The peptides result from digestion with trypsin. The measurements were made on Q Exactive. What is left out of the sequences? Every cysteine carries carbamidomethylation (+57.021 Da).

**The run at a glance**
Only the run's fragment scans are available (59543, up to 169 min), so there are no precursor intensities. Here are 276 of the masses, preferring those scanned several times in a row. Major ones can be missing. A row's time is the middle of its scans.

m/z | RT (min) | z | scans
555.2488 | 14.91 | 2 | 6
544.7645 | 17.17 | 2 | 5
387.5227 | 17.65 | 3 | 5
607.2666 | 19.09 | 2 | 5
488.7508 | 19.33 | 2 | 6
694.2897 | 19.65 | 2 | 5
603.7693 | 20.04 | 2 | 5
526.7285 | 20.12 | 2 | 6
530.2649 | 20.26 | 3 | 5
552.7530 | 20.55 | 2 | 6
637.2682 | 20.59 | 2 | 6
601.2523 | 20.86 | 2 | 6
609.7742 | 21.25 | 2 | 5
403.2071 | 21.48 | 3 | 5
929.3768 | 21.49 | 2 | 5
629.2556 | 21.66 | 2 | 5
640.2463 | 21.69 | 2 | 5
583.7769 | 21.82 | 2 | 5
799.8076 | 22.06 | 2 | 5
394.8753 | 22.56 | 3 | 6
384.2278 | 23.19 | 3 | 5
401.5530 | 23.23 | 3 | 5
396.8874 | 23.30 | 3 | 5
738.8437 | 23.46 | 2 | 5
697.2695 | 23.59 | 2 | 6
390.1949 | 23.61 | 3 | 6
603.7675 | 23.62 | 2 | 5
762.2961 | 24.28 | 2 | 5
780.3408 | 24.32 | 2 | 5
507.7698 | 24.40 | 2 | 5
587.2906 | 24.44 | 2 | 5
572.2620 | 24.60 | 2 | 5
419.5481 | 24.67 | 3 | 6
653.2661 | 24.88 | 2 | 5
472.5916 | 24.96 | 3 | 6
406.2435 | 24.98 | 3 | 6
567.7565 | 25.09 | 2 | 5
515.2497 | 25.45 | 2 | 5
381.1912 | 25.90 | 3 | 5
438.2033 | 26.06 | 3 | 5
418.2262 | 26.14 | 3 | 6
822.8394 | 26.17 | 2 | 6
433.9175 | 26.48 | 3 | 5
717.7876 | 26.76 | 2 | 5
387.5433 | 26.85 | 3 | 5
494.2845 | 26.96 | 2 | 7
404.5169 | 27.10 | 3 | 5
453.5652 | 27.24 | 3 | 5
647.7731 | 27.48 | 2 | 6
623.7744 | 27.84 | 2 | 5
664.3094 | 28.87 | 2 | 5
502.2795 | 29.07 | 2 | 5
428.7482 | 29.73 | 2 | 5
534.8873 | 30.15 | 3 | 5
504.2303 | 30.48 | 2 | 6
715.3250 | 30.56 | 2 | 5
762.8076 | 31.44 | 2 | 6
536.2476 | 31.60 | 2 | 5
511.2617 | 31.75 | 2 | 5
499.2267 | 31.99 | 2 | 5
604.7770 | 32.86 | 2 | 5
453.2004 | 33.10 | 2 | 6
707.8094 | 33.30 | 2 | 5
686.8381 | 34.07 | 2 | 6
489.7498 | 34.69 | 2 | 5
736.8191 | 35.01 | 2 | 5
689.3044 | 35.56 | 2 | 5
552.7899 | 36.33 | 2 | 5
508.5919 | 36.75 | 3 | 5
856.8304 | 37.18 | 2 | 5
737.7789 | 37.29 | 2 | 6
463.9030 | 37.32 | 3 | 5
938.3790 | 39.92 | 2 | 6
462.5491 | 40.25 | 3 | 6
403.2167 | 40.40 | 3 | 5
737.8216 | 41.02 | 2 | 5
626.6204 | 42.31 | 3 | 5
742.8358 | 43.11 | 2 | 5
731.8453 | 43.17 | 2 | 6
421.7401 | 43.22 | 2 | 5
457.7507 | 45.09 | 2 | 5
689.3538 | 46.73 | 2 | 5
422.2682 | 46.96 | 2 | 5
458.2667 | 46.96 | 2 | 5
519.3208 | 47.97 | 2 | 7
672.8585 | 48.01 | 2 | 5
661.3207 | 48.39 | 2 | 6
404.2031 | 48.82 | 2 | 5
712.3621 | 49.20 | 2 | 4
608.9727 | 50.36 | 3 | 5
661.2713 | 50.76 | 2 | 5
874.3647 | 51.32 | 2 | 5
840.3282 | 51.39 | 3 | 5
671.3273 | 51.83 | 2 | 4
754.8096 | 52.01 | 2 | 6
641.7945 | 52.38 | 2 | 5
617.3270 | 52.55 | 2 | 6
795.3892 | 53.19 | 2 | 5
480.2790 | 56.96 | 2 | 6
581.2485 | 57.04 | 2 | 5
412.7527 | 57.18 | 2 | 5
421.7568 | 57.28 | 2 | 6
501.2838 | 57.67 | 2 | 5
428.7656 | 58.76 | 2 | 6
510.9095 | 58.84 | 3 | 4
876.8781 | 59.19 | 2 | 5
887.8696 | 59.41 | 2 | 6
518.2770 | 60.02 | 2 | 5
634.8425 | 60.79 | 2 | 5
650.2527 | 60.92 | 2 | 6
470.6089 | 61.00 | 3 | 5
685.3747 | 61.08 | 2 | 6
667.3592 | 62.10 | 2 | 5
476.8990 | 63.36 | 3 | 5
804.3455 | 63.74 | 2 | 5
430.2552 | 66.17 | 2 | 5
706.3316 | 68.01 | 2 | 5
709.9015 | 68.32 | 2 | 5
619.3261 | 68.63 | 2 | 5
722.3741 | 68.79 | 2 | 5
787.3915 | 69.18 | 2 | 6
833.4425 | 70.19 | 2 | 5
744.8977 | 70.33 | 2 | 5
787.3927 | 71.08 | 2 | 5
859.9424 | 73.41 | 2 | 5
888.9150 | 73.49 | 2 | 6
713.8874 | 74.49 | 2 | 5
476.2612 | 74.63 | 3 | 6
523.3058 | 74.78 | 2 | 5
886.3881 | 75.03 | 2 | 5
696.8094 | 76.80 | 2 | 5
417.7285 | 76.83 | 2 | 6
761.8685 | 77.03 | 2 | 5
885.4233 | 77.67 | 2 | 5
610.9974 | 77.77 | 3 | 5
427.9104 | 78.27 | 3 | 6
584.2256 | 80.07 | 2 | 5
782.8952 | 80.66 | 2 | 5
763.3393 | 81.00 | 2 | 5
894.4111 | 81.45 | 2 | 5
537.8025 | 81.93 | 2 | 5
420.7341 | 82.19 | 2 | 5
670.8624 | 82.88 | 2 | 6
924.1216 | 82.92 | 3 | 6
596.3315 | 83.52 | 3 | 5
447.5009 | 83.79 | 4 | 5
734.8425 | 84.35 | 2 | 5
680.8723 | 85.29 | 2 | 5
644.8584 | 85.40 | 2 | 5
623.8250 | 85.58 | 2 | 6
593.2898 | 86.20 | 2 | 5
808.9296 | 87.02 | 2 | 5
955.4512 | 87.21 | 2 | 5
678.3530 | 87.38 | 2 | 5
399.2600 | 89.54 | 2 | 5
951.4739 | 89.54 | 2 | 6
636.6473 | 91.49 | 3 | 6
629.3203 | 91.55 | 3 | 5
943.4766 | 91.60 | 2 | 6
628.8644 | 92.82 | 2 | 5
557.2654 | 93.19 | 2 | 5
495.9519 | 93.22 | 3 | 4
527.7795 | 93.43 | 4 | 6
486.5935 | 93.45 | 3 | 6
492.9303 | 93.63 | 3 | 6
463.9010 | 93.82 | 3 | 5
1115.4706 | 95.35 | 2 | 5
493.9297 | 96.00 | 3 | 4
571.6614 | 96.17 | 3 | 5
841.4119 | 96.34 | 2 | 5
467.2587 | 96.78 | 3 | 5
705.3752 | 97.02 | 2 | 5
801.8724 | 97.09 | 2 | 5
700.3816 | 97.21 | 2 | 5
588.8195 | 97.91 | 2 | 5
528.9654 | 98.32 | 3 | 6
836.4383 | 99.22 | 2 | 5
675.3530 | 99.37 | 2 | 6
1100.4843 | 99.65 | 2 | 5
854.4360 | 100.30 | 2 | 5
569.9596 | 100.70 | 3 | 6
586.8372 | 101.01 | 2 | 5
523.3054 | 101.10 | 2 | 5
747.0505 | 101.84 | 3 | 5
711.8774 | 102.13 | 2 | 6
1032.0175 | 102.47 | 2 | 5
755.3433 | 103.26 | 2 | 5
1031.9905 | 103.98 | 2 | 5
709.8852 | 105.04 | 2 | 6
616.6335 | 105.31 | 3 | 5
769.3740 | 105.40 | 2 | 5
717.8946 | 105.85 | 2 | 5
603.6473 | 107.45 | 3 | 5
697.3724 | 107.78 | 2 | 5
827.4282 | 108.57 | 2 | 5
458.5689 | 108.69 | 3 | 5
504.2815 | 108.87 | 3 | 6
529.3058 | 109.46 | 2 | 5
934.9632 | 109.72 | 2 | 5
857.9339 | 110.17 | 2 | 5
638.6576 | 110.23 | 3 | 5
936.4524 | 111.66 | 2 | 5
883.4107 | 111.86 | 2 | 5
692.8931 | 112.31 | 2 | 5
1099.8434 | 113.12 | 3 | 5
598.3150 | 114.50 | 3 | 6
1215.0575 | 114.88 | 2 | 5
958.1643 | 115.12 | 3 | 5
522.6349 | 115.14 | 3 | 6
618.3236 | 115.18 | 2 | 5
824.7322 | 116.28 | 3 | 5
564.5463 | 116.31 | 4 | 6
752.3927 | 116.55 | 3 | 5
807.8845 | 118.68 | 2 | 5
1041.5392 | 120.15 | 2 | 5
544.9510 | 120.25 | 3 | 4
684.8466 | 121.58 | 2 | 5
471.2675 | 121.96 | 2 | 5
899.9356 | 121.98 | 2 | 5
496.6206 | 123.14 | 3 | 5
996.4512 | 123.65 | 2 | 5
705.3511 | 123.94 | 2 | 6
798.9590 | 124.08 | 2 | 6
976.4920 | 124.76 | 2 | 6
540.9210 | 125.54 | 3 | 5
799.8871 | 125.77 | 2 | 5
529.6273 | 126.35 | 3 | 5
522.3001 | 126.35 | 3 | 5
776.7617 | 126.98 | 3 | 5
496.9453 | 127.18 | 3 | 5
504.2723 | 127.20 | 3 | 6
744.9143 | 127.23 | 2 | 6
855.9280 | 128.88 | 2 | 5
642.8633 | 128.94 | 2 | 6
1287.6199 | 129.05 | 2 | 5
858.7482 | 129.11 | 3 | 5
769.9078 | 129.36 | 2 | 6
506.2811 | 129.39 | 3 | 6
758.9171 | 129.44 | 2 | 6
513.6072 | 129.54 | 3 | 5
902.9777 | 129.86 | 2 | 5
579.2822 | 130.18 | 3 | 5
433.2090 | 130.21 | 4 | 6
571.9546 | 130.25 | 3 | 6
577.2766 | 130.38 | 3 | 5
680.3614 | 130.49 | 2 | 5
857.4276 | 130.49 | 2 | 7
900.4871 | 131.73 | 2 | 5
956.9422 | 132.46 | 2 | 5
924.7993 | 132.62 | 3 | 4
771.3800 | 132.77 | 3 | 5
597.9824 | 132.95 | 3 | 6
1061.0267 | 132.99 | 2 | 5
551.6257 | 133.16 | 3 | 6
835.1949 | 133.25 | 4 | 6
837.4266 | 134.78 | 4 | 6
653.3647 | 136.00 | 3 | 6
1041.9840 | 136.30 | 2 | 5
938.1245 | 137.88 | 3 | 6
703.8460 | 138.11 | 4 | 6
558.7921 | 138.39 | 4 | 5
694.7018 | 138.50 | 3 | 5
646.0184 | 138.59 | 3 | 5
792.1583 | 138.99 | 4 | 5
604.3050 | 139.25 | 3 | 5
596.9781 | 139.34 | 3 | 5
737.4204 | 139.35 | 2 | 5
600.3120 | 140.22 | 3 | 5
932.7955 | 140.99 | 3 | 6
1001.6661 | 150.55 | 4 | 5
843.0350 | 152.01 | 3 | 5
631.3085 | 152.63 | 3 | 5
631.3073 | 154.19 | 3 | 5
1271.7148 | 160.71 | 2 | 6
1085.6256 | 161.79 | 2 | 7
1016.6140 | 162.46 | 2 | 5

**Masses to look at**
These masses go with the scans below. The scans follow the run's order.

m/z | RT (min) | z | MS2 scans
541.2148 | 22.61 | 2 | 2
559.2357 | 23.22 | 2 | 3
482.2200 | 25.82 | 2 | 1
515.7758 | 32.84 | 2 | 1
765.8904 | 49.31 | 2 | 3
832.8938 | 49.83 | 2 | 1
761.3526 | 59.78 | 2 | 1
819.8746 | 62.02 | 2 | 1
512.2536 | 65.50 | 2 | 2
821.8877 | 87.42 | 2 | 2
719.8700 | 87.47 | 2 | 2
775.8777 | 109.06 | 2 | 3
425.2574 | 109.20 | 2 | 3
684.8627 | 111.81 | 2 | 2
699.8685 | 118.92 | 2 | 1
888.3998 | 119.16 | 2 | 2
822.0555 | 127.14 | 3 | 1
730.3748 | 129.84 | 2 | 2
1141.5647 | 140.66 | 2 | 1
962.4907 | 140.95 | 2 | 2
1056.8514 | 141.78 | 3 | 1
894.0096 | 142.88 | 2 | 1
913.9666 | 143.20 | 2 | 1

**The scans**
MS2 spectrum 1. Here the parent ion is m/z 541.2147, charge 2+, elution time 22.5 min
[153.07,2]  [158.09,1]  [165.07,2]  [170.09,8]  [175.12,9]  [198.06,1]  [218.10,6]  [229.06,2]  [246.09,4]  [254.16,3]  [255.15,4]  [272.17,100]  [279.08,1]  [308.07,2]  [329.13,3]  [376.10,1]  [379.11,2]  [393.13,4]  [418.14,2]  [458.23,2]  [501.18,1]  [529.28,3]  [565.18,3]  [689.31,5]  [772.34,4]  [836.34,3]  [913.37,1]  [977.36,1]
Sequence: NMM[Oxidation]CAADPR (very high)
Explained peaks:
  272.17 y2
  175.12 y1
  218.10 a2
  689.31 y6
  255.15 y2-NH3
  393.13 b3
  246.09 b2
  772.34 y7-CH4SO
  836.34 y7
  329.13 b3-CH4SO
  529.28 y5
  254.16 y2-H2O
  308.07 internal-M[Oxidation]C
  229.06 b2-NH3
  418.14 internal-CAAD
  379.11 internal-M[Oxidation]CA
  458.23 y4
  376.10 b3-NH3
  279.08 internal-MM[Oxidation]
  158.09 y1-NH3

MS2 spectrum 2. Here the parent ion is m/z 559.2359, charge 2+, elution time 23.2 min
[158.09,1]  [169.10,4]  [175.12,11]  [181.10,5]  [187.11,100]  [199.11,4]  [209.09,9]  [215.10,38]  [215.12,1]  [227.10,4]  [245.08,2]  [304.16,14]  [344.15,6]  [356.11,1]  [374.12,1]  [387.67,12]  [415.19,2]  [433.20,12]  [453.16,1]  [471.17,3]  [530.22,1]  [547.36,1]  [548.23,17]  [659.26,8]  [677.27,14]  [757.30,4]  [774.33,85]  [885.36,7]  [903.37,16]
Sequence: DVEPEDEER (very high)
Explained peaks:
  187.11 a2
  774.33 y6
  215.10 b2
  548.23 y4
  903.37 y7
  677.27 y5
  304.16 y2
  433.20 y3
  387.67 y6²⁺
  175.12 y1
  209.09 internal-EP-H2O
  659.26 y5-H2O
  885.36 y7-H2O
  344.15 b3
  227.10 internal-EP
  199.11 internal-EP-CO
  757.30 y6-NH3
  471.17 internal-EPED
  245.08 internal-ED
  415.19 y3-H2O
  158.09 y1-NH3
  530.22 y4-H2O
  356.11 internal-EDE-H2O
  374.12 internal-EDE

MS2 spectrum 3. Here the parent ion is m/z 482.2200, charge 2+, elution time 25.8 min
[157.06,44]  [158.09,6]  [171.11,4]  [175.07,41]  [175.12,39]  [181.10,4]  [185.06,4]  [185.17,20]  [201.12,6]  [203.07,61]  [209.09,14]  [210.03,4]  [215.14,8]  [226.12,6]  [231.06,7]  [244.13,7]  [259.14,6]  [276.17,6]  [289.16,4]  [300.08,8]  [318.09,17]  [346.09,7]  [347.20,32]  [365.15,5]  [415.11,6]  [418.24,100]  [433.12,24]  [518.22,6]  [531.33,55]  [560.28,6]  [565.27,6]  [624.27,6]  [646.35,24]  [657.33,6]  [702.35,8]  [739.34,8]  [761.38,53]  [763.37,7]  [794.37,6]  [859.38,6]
Sequence: SDDDIAATR (high)
Explained peaks:
  418.24 y4
  203.07 b2
  531.33 y5
  761.38 y7
  175.07 a2
  175.12 y1
  347.20 y3
  433.12 b4
  646.35 y6
  318.09 b3
  300.08 b3-H2O
  244.13 internal-AAT
  231.06 internal-DD
  346.09 internal-DDD
  276.17 y2
  415.11 b4-H2O
  859.38 y8-NH3
  259.14 y2-NH3
  158.09 y1-NH3
  226.12 internal-AAT-H2O
  185.06 b2-H2O

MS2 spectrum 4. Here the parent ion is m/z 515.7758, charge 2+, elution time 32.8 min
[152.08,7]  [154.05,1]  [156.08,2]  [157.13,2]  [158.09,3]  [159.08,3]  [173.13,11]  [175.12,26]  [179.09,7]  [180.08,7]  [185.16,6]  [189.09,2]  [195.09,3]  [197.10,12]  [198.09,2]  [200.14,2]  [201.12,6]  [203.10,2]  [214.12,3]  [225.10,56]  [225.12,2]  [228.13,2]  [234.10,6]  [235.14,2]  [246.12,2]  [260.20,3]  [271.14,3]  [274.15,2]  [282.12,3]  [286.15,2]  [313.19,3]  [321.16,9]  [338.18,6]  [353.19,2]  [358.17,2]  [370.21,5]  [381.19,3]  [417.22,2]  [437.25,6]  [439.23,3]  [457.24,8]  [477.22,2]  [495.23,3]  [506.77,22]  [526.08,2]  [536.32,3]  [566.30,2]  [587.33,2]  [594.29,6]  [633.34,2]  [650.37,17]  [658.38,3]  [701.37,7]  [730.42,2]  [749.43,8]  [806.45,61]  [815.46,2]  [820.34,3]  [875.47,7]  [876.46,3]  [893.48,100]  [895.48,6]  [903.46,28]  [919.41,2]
Sequence: HSGVNVVYR (very high)
Explained peaks:
  893.48 y8
  806.45 y7
  225.10 b2
  175.12 y1
  506.77 precursor-H2O²⁺
  650.37 y5
  197.10 a2
  321.16 y2-NH3
  749.43 y6
  875.47 y8-H2O
  437.25 y3
  338.18 y2
  594.29 b6
  370.21 internal-GVNV
  158.09 y1-NH3
  536.32 y4
  495.23 b5
  271.14 internal-GVN
  313.19 internal-VNV
  381.19 b4
  282.12 b3
  876.46 y8-NH3
  214.12 internal-VN
  633.34 y5-NH3
  477.22 b5-H2O
  353.19 a4
  566.30 a6
  358.17 internal-SGVN

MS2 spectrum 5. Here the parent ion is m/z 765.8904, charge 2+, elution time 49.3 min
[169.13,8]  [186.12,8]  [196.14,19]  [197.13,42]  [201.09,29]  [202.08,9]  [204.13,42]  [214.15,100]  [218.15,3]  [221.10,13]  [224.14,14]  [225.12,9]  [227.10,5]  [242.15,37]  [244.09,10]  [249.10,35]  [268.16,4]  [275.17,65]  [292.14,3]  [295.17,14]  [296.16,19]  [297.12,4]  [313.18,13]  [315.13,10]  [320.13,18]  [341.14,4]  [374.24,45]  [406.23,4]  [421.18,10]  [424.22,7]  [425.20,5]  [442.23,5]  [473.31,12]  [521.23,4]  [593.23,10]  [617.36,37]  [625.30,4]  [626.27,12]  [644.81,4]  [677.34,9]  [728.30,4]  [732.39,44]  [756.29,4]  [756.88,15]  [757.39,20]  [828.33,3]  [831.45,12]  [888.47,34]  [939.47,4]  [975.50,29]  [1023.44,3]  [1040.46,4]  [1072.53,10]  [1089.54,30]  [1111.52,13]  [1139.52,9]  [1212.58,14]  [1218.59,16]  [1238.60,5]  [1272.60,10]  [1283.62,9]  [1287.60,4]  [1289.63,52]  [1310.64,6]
Sequence: QIAENSGVDGSVVAGK (very high)
Explained peaks:
  214.15 a2
  275.17 y3
  1289.63 y14
  374.24 y4
  732.39 y8
  204.13 y2
  617.36 y7
  242.15 b2
  888.47 y10
  1089.54 y12
  201.09 internal-AE
  975.50 y11
  757.39 precursor-H2O²⁺+i
  296.16 b3-NH3
  1218.59 y13
  756.88 precursor-H2O²⁺
  224.14 b2-H2O
  295.17 b3-H2O
  313.18 b3
  626.27 b6-NH3
  473.31 y5
  831.45 y9
  244.09 internal-EN
  1272.60 y14-NH3
  1072.53 y12-NH3
  315.13 internal-AEN
  225.12 b2-NH3
  202.08 internal-NS
  1139.52 b12-H2O
  186.12 y2-H2O
  424.22 b4-H2O
  425.20 b4-NH3
  1238.60 b13-H2O
  625.30 b6-H2O
  1040.46 b11-H2O
  297.12 internal-AEN-H2O

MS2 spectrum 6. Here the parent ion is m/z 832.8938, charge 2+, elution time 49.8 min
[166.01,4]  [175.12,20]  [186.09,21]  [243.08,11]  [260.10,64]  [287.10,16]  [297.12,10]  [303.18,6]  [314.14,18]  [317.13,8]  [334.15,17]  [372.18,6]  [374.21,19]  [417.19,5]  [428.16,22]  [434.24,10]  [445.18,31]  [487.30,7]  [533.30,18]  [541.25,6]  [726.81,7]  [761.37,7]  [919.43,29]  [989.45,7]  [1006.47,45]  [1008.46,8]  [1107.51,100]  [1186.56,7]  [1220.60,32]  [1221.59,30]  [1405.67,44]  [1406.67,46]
Sequence: MQGQITSGTNCIAQR (very high)
Explained peaks:
  1107.51 y10
  260.10 b2
  1406.67 y13+i
  1006.47 y9
  1405.67 y13
  1220.60 y11
  445.18 b4
  919.43 y8
  428.16 b4-NH3
  186.09 internal-QG
  175.12 y1
  374.21 y3
  314.14 internal-QGQ
  243.08 b2-NH3
  317.13 b3
  761.37 y6
  487.30 y4
  989.45 y9-NH3
  303.18 y2

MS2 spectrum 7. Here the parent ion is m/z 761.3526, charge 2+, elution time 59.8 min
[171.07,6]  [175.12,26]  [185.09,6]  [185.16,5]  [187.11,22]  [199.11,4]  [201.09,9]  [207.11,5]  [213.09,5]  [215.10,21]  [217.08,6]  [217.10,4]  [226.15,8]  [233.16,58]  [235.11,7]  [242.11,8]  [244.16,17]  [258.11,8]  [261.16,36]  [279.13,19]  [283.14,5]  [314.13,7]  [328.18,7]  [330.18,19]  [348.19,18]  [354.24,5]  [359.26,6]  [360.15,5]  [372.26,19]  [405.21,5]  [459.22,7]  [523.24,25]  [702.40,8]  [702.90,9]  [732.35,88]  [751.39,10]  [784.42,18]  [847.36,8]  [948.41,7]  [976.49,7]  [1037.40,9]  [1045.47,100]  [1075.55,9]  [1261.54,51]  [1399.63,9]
Sequence: IFSEPTDPTETER (high)
Explained peaks:
  1045.47 y9
  732.35 y6
  233.16 a2
  1261.54 y11
  261.16 b2
  175.12 y1
  523.24 y9²⁺
  330.18 b3-H2O
  348.19 b3
  235.11 internal-FS
  459.22 b4-H2O
  948.41 y8
  314.13 internal-SEP
  217.08 internal-SE
  185.09 internal-DP-CO
  213.09 internal-DP
  405.21 y3
  207.11 internal-FS-CO
  199.11 internal-PT

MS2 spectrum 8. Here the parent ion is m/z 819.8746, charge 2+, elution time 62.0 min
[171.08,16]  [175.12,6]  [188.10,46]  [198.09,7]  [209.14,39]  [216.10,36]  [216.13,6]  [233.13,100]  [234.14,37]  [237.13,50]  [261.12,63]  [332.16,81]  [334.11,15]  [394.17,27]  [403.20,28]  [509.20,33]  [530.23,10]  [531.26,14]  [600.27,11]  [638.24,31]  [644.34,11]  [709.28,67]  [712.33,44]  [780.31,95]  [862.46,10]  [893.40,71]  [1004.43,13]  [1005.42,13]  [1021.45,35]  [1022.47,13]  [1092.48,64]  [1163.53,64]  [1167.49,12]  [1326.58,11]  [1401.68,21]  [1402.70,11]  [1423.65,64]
Sequence: NTPYAAQLAAEDCSK (very high)
Explained peaks:
  233.13 internal-PY-CO
  780.31 y7
  332.16 internal-PYA
  893.40 y8
  709.28 y6
  1423.65 y13
  1092.48 y10
  1163.53 y11
  261.12 internal-PY
  188.10 a2
  712.33 y13²⁺
  234.14 y2
  216.10 b2
  1021.45 y9
  509.20 y4
  638.24 y5
  403.20 internal-PYAA
  394.17 y3
  531.26 internal-PYAAQ
  1004.43 y9-NH3
  1326.58 y12
  600.27 b6-H2O
  644.34 internal-PYAAQL
  530.23 b5-NH3
  198.09 b2-H2O
  216.13 y2-H2O

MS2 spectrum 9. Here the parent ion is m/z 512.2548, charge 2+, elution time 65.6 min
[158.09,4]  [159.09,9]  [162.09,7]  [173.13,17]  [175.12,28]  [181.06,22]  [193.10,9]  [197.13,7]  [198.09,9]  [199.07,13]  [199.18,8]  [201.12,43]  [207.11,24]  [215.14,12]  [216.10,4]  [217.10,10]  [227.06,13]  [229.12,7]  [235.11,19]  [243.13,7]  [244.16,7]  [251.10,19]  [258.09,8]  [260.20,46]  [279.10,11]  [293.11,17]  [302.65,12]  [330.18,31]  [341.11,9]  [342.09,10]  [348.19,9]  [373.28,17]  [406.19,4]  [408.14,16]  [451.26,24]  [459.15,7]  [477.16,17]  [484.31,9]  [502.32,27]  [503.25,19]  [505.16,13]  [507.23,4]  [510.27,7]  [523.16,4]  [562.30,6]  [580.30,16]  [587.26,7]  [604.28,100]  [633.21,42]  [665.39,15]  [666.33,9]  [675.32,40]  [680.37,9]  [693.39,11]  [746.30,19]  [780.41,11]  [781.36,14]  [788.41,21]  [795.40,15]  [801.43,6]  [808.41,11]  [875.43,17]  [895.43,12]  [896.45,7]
Sequence: FSLAPCATR selected as M+1 (high)
Explained peaks:
  604.28 y5
  675.32 y6
  330.18 b3-H2O
  175.12 y1
  207.11 a2
  788.41 y7
  235.11 b2
  875.43 y8
  302.65 y5²⁺
  217.10 b2-H2O
  348.19 b3
  587.26 y5-NH3
  507.23 y4
  158.09 y1-NH3

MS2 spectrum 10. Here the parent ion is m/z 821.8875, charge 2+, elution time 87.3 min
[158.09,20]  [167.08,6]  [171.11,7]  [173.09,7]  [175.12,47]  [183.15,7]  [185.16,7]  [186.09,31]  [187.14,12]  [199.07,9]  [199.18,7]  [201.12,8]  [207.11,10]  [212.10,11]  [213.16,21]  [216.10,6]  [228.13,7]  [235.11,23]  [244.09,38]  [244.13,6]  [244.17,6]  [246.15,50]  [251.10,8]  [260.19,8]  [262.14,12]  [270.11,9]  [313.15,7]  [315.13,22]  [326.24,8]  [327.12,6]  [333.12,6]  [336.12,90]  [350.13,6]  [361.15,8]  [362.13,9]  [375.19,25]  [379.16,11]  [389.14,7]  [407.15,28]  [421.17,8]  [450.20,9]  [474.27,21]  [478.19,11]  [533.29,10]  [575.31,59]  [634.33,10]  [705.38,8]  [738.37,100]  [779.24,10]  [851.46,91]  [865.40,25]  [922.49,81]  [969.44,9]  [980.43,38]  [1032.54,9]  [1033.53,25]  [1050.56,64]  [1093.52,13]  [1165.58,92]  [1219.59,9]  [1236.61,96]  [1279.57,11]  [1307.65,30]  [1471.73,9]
Sequence: GDYAADQALYTVEAR (very high)
Explained peaks:
  738.37 y6
  1236.61 y11
  1165.58 y10
  851.46 y7
  336.12 b3
  922.49 y8
  1050.56 y9
  575.31 y5
  246.15 y2
  175.12 y1
  244.09 internal-DQ
  1307.65 y12
  407.15 b4
  375.19 y3
  1033.53 y9-NH3
  235.11 internal-YA
  315.13 internal-ADQ
  474.27 y4
  158.09 y1-NH3
  478.19 b5
  379.16 a4
  207.11 internal-YA-CO
  1219.59 y11-NH3
  1032.54 y9-H2O
  450.20 a5
  421.17 internal-DYAA
  201.12 internal-TV
  389.14 b4-H2O
  350.13 internal-DYA
  216.10 internal-DQ-CO

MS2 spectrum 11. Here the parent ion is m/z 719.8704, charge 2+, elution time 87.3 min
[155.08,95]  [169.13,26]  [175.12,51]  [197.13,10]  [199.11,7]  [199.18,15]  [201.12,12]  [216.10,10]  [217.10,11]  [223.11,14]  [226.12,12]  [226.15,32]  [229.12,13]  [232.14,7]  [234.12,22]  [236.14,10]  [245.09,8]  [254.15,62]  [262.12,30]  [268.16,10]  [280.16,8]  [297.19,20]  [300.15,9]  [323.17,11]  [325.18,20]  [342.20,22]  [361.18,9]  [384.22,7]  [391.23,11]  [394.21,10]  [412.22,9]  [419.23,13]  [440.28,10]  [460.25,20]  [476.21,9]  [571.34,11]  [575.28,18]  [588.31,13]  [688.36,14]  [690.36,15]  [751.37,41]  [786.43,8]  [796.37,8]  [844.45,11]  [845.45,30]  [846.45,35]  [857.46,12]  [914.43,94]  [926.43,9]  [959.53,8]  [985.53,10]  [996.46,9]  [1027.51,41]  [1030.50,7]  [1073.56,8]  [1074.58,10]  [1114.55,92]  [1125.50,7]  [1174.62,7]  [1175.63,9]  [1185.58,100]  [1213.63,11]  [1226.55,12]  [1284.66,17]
Sequence: GPVASIYYQGLDR (very high)
Explained peaks:
  1185.58 y10
  155.08 b2
  914.43 y7
  1114.55 y9
  254.15 b3
  175.12 y1
  1027.51 y8
  751.37 y6
  226.15 a3
  169.13 internal-PV-CO
  325.18 b4
  297.19 a4
  460.25 y4
  1284.66 y11
  688.36 b7
  229.12 internal-LD
  588.31 y5
  201.12 internal-SI
  268.16 internal-PVA
  394.21 b5-H2O
  236.14 b3-H2O
  197.13 internal-PV
  412.22 b5
  384.22 a5

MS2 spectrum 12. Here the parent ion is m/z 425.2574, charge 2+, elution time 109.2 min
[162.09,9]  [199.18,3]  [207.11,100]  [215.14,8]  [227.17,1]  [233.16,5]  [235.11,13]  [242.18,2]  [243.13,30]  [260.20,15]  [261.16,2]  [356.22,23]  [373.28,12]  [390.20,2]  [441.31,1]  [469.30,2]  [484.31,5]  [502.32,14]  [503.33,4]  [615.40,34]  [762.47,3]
Sequence: SFIEILK (very high)
Explained peaks:
  207.11 a2
  615.40 y5
  243.13 internal-IE
  356.22 internal-IEI
  260.20 y2
  502.32 y4
  235.11 b2
  373.28 y3
  215.14 internal-IE-CO
  233.16 internal-FI-CO
  484.31 y4-H2O
  762.47 y6
  199.18 internal-IL-CO
  390.20 internal-FIE
  261.16 internal-FI
  242.18 y2-H2O
  469.30 internal-IEIL
  227.17 internal-IL

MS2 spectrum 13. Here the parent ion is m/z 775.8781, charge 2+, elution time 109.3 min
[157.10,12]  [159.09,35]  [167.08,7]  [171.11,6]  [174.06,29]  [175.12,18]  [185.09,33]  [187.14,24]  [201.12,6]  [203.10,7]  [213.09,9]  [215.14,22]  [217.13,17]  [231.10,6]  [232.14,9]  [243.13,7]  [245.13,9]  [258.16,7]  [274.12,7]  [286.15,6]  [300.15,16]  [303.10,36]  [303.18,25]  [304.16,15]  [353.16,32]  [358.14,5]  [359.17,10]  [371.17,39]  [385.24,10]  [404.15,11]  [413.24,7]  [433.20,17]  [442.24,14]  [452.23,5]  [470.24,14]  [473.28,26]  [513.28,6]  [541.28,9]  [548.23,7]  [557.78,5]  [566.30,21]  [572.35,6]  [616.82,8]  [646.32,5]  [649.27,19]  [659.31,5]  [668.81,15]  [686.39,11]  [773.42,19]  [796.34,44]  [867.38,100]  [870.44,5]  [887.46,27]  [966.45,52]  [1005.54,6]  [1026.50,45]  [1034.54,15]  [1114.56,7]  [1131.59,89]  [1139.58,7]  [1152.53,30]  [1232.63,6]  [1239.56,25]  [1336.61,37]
Sequence: none found

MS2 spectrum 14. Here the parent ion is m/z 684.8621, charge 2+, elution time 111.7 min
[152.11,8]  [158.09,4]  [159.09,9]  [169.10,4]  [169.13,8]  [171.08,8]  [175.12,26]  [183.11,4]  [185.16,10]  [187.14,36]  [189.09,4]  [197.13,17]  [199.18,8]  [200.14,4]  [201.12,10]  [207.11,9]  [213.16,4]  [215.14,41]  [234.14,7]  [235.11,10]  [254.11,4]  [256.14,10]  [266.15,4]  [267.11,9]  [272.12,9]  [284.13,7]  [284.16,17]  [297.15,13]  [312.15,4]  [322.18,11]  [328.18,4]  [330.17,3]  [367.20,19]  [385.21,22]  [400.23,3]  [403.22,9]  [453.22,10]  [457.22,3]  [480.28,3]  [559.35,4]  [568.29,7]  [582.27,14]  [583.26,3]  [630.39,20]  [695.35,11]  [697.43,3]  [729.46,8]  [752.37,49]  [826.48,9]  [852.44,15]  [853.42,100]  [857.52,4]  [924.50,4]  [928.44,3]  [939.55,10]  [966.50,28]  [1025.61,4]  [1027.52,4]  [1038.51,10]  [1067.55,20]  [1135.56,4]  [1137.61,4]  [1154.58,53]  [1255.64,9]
Sequence: LTSTITGIEMFR (very high)
Explained peaks:
  853.42 y7
  1154.58 y10
  752.37 y6
  215.14 b2
  187.14 a2
  966.50 y8
  175.12 y1
  385.21 b4-H2O
  1067.55 y9
  197.13 b2-H2O
  582.27 y4
  695.35 y5
  322.18 y2
  453.22 y3
  403.22 b4
  1255.64 y11
  171.08 internal-TS-H2O
  189.09 internal-TS
  158.09 y1-NH3

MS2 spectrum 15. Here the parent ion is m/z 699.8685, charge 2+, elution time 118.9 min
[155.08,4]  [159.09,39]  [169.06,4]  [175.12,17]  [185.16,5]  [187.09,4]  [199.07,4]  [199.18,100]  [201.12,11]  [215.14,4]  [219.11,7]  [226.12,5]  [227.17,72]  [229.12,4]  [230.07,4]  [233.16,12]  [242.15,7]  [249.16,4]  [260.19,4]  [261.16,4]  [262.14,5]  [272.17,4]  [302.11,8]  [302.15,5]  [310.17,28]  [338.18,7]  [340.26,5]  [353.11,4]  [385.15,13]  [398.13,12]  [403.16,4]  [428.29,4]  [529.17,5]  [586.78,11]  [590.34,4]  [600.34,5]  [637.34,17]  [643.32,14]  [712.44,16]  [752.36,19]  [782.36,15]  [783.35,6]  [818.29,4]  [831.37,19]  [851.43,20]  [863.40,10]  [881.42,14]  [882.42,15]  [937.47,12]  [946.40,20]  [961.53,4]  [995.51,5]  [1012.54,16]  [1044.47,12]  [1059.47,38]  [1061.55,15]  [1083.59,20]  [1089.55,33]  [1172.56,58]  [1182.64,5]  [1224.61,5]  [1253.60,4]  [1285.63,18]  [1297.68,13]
Sequence: IILLDCPLEYK with a sodium ion in place of a proton (+21.982 Da) (unlocalised) (high)
Explained peaks:
  199.18 a2
  227.17 b2
  1172.56 y9
  1059.47 y8
  1089.55 b9
  310.17 y2
  946.40 y7
  831.37 y6
  1285.63 y10
  643.32 y10²⁺
  201.12 internal-LD-CO
  586.78 y9²⁺
  340.26 b3
  229.12 internal-LD

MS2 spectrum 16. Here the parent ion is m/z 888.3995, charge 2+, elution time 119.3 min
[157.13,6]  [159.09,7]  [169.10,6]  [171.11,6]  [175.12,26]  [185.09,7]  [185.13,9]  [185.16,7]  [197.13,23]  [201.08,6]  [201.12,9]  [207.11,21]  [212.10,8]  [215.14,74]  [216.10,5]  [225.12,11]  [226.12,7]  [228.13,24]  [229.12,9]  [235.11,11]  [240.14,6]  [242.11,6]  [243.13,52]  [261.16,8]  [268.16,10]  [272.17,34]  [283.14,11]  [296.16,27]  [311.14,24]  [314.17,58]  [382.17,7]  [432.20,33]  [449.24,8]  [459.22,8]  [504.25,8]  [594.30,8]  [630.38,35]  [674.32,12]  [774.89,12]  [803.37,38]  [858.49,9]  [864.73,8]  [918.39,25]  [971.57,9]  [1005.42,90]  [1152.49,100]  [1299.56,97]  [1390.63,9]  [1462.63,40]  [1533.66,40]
Sequence: EIAYFFSDEEICPR (very high)
Explained peaks:
  1152.49 y9
  1299.56 y10
  1005.42 y8
  215.14 a2
  314.17 b3
  243.13 b2
  1462.63 y11
  1533.66 y12
  803.37 y6
  272.17 y2
  432.20 y3
  296.16 b3-H2O
  175.12 y1
  918.39 y7
  311.14 internal-YF
  207.11 internal-AY-CO
  674.32 y5
  225.12 b2-H2O
  235.11 internal-AY
  283.14 internal-YF-CO
  185.13 internal-IA
  459.22 b4-H2O
  382.17 internal-AYF
  157.13 internal-IA-CO

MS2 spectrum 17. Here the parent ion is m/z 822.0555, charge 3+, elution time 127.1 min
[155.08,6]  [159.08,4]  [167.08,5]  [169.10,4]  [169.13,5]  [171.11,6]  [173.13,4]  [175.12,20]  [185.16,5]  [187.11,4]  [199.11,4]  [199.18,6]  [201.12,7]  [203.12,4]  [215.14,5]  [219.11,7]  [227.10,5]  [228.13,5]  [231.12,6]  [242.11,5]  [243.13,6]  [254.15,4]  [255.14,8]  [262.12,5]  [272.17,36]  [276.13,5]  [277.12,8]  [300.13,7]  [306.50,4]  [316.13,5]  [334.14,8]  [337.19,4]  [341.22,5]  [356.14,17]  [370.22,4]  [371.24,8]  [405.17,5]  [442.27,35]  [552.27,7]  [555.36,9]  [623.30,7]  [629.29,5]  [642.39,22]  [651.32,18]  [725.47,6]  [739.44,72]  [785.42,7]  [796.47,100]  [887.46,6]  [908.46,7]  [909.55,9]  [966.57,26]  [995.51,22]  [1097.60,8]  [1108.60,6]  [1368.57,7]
Sequence: FDGFAVAGCSPEEMGIGPSIAVPR (high)
Explained peaks:
  796.47 y8
  739.44 y7
  272.17 y2
  442.27 y4
  966.57 y10
  642.39 y6
  175.12 y1
  356.14 internal-PEE
  555.36 y5
  909.55 y9
  255.14 y2-NH3
  1097.60 y11
  371.24 y3
  219.11 internal-FA
  201.12 internal-SI
  171.11 internal-AV
  155.08 internal-GP
  227.10 internal-PE
  276.13 internal-GFA
  242.11 internal-GPS
  228.13 internal-VAG
  370.22 y7²⁺
  173.13 internal-SI-CO
  199.11 internal-PE-CO

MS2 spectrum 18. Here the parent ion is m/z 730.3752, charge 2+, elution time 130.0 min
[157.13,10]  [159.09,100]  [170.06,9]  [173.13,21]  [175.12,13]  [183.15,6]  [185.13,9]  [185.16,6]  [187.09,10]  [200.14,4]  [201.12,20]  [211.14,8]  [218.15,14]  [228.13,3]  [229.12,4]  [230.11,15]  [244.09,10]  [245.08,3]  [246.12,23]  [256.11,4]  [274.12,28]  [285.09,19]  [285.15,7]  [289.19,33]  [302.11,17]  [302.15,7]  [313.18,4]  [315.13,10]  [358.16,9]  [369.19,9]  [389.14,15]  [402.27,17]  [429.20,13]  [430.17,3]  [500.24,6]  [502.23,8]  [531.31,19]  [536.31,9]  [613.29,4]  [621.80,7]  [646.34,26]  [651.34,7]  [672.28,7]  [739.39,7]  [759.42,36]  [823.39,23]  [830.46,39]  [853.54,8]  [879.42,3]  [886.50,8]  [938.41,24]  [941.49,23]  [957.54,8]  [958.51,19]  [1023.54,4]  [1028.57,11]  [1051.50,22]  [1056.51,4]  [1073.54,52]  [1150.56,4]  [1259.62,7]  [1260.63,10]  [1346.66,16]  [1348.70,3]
Sequence: ISWDQALDEIAAK (very high)
Explained peaks:
  159.09 imm(W)
  1073.54 y10
  830.46 y8
  759.42 y7
  289.19 y3
  274.12 internal-SW
  646.34 y6
  246.12 internal-SW-CO
  941.49 y9-NH3
  173.13 a2
  201.12 b2
  958.51 y9
  531.31 y5
  402.27 y4
  302.11 internal-WD
  1346.66 y12
  389.14 internal-SWD
  218.15 y2
  429.20 internal-ALDE
  244.09 internal-DQ
  1260.63 y11+i
  157.13 internal-AL-CO
  315.13 internal-DQA
  369.19 b3-H2O
  185.13 internal-AL
  358.16 internal-LDE
  502.23 b4
  1259.62 y11
  621.80 y11-NH3²⁺
  229.12 internal-LD
  200.14 y2-H2O
  313.18 internal-QAL
  1056.51 y10-NH3
  256.11 internal-SW-H2O
  245.08 internal-DE

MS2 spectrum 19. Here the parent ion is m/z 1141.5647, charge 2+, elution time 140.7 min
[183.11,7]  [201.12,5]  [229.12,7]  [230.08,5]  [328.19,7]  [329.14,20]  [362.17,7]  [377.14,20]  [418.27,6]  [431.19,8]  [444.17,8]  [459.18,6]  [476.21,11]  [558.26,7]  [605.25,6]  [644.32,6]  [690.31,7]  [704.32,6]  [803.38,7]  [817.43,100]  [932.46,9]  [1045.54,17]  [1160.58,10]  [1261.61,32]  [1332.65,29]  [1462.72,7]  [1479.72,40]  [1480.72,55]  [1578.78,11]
Sequence: LDVNDFVFATDLDPNSTSALK (very high)
Explained peaks:
  817.43 y8
  1480.72 y14+i
  1479.72 y14
  1261.61 y12
  1332.65 y13
  377.14 internal-NDF
  329.14 internal-DVN
  1045.54 y10
  476.21 internal-VNDF
  1578.78 y15
  1160.58 y11
  932.46 y9
  444.17 internal-DVND
  328.19 b3
  1462.72 y14-NH3
  229.12 b2
  803.38 b7
  362.17 internal-DFV
  704.32 b6
  418.27 y4
  230.08 internal-ND
  201.12 a2

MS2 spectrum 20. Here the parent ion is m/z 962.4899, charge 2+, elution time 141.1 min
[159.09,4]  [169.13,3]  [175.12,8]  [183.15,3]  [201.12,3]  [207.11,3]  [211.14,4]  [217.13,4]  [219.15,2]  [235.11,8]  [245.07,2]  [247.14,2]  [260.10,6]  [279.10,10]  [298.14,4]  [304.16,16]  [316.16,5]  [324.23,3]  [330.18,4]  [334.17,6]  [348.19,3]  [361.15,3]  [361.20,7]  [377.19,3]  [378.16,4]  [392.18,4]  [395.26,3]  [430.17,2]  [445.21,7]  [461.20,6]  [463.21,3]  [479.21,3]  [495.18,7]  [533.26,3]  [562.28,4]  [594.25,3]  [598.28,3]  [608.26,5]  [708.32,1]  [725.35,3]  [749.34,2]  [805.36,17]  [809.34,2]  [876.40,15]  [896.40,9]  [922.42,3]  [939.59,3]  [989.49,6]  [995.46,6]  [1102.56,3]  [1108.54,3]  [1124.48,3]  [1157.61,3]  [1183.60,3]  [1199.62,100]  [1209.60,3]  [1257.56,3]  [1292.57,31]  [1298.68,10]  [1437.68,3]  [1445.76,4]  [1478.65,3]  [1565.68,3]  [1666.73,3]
Sequence: YDLSFVPLLAPTSTDER (very high)
Explained peaks:
  1199.62 y11
  805.36 y7
  304.16 y2
  876.40 y8
  279.10 b2
  1298.68 y12
  235.11 internal-SF
  175.12 y1
  989.49 y9
  334.17 internal-SFV
  461.20 b4-H2O
  608.26 b5-H2O
  316.16 internal-SFV-H2O
  1445.76 y13
  211.14 internal-PL
  392.18 b3
  330.18 internal-LSF-H2O
  1102.56 y10
  201.12 internal-LS
  395.26 internal-PLLA
  479.21 b4
  324.23 internal-PLL
  348.19 internal-LSF
  183.15 internal-PL-CO
  463.21 internal-DLSF
  725.35 b6
  207.11 internal-SF-CO
  245.07 internal-DE
  219.15 internal-FV-CO
  247.14 internal-FV

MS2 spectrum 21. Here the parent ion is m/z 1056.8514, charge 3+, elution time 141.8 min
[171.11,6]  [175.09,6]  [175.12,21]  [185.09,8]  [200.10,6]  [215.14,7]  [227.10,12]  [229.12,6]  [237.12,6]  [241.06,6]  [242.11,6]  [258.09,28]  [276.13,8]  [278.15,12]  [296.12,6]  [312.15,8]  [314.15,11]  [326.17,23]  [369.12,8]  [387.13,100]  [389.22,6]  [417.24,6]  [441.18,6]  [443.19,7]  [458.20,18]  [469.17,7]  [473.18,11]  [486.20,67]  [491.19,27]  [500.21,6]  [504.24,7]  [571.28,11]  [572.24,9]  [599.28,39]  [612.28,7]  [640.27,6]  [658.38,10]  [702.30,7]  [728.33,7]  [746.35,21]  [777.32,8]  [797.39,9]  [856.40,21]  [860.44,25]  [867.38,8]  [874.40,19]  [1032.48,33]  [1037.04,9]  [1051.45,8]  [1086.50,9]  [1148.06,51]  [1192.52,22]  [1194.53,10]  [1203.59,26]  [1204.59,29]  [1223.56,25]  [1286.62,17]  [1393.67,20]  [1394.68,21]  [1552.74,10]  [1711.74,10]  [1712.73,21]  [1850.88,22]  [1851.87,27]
Sequence: CPEVLFQPSFIGLESAGIHETTYNSIMK (high)
Explained peaks:
  387.13 b3
  486.20 b4
  1148.06 y21²⁺
  599.28 b5
  258.09 b2
  1851.87 y17+i
  1203.59 y22-NH3²⁺
  1223.56 y10
  326.17 internal-PEV
  1850.88 y17
  1394.68 y12+i
  856.40 b7-H2O
  746.35 b6
  1393.67 y12
  874.40 b7
  458.20 a4
  227.10 internal-PE
  278.15 y2
  571.28 a5
  1086.50 y9
  185.09 internal-PS
  369.12 b3-H2O
  276.13 internal-FQ
  612.28 y10²⁺
  229.12 internal-EV
  171.11 internal-IG

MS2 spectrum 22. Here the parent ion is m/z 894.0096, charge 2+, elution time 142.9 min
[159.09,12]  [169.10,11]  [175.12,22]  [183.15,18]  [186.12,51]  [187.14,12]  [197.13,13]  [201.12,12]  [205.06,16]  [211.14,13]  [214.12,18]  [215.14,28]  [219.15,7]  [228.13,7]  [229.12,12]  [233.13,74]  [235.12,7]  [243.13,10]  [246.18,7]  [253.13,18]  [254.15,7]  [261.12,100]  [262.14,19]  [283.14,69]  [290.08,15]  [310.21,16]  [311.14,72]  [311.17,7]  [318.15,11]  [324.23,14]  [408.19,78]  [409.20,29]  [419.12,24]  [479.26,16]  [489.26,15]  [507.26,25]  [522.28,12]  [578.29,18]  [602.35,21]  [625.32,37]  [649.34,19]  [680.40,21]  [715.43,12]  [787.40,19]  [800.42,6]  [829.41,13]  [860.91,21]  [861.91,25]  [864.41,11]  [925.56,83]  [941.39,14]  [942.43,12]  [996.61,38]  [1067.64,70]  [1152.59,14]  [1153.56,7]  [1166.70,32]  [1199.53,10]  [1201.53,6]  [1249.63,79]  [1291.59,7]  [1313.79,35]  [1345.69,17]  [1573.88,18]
Sequence: NVPYFVAAPLLIQDVK (very high)
Explained peaks:
  925.56 y8
  408.19 internal-PYF
  1067.64 y10
  186.12 a2
  996.61 y9
  1166.70 y11
  507.26 internal-VPYF
  680.40 internal-PLLIQD
  602.35 y5
  1573.88 y14
  214.12 b2
  578.29 internal-PYFVA
  489.26 y4
  324.23 internal-PLL
  715.43 y6
  246.18 y2
  311.17 b3

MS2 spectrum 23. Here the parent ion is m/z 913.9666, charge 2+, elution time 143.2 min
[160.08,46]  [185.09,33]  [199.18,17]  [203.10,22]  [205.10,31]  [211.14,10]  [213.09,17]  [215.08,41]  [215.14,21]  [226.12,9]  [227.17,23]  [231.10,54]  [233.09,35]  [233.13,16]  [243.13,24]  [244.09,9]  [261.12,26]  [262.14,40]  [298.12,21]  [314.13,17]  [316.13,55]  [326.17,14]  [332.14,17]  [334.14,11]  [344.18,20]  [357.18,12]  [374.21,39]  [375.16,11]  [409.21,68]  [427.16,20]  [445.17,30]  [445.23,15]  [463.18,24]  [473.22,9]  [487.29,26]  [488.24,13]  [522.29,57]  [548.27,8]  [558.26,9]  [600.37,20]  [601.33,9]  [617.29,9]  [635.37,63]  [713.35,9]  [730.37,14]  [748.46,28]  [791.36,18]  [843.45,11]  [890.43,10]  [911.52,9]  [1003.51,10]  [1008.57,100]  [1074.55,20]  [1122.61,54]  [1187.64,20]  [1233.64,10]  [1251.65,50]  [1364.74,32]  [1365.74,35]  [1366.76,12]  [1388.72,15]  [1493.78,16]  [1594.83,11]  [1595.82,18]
Sequence: MTTELENPYILLFDK (very high)
Explained peaks:
  1008.57 y8
  409.21 y3
  635.37 y5
  522.29 y4
  316.13 b3-H2O
  231.10 internal-TE
  1122.61 y9
  1251.65 y10
  215.08 b2-H2O
  262.14 y2
  374.21 internal-PYI
  1365.74 y11+i
  233.09 b2
  185.09 internal-TT-H2O
  1364.74 y11
  205.10 a2
  445.17 b4-H2O
  748.46 y6
  261.12 internal-PY
  487.29 internal-PYIL
  243.13 internal-EL
  463.18 b4
  227.17 internal-IL
  203.10 internal-TT
  215.14 internal-EL-CO
  600.37 internal-PYILL
  344.18 internal-TEL
  213.09 internal-TE-H2O
  332.14 internal-TTE
  199.18 internal-IL-CO
  314.13 internal-TTE-H2O
  1493.78 y12
  233.13 internal-PY-CO
  445.23 internal-TTEL
  326.17 internal-TEL-H2O
  357.18 internal-LEN
  1594.83 y13
  375.16 internal-NPY
  334.14 b3
  1233.64 y10-H2O
  473.22 internal-TELE
  911.52 y7
  244.09 internal-EN
  558.26 b5-H2O

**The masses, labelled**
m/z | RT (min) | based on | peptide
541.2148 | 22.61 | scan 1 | NMM[Oxidation]CAADPR
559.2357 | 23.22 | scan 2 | DVEPEDEER
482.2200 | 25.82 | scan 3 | SDDDIAATR
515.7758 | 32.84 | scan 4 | HSGVNVVYR
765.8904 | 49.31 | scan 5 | QIAENSGVDGSVVAGK
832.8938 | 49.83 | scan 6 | MQGQITSGTNCIAQR
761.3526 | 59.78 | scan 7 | IFSEPTDPTETER
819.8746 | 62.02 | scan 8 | NTPYAAQLAAEDCSK
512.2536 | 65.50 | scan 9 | FSLAPCATR selected as M+1
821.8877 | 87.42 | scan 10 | GDYAADQALYTVEAR
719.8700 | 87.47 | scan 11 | GPVASIYYQGLDR
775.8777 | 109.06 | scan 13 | unknown
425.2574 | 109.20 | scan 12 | SFIEILK
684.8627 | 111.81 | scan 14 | LTSTITGIEMFR
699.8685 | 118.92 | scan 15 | IILLDCPLEYK plus a sodium ion in place of a proton (+21.982 Da), site not determined
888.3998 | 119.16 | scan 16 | EIAYFFSDEEICPR
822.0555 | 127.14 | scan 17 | FDGFAVAGCSPEEMGIGPSIAVPR
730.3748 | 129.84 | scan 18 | ISWDQALDEIAAK
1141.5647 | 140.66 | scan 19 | LDVNDFVFATDLDPNSTSALK
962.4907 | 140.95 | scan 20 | YDLSFVPLLAPTSTDER
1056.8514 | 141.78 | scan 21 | CPEVLFQPSFIGLESAGIHETTYNSIMK
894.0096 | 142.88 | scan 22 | NVPYFVAAPLLIQDVK
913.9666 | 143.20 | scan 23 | MTTELENPYILLFDK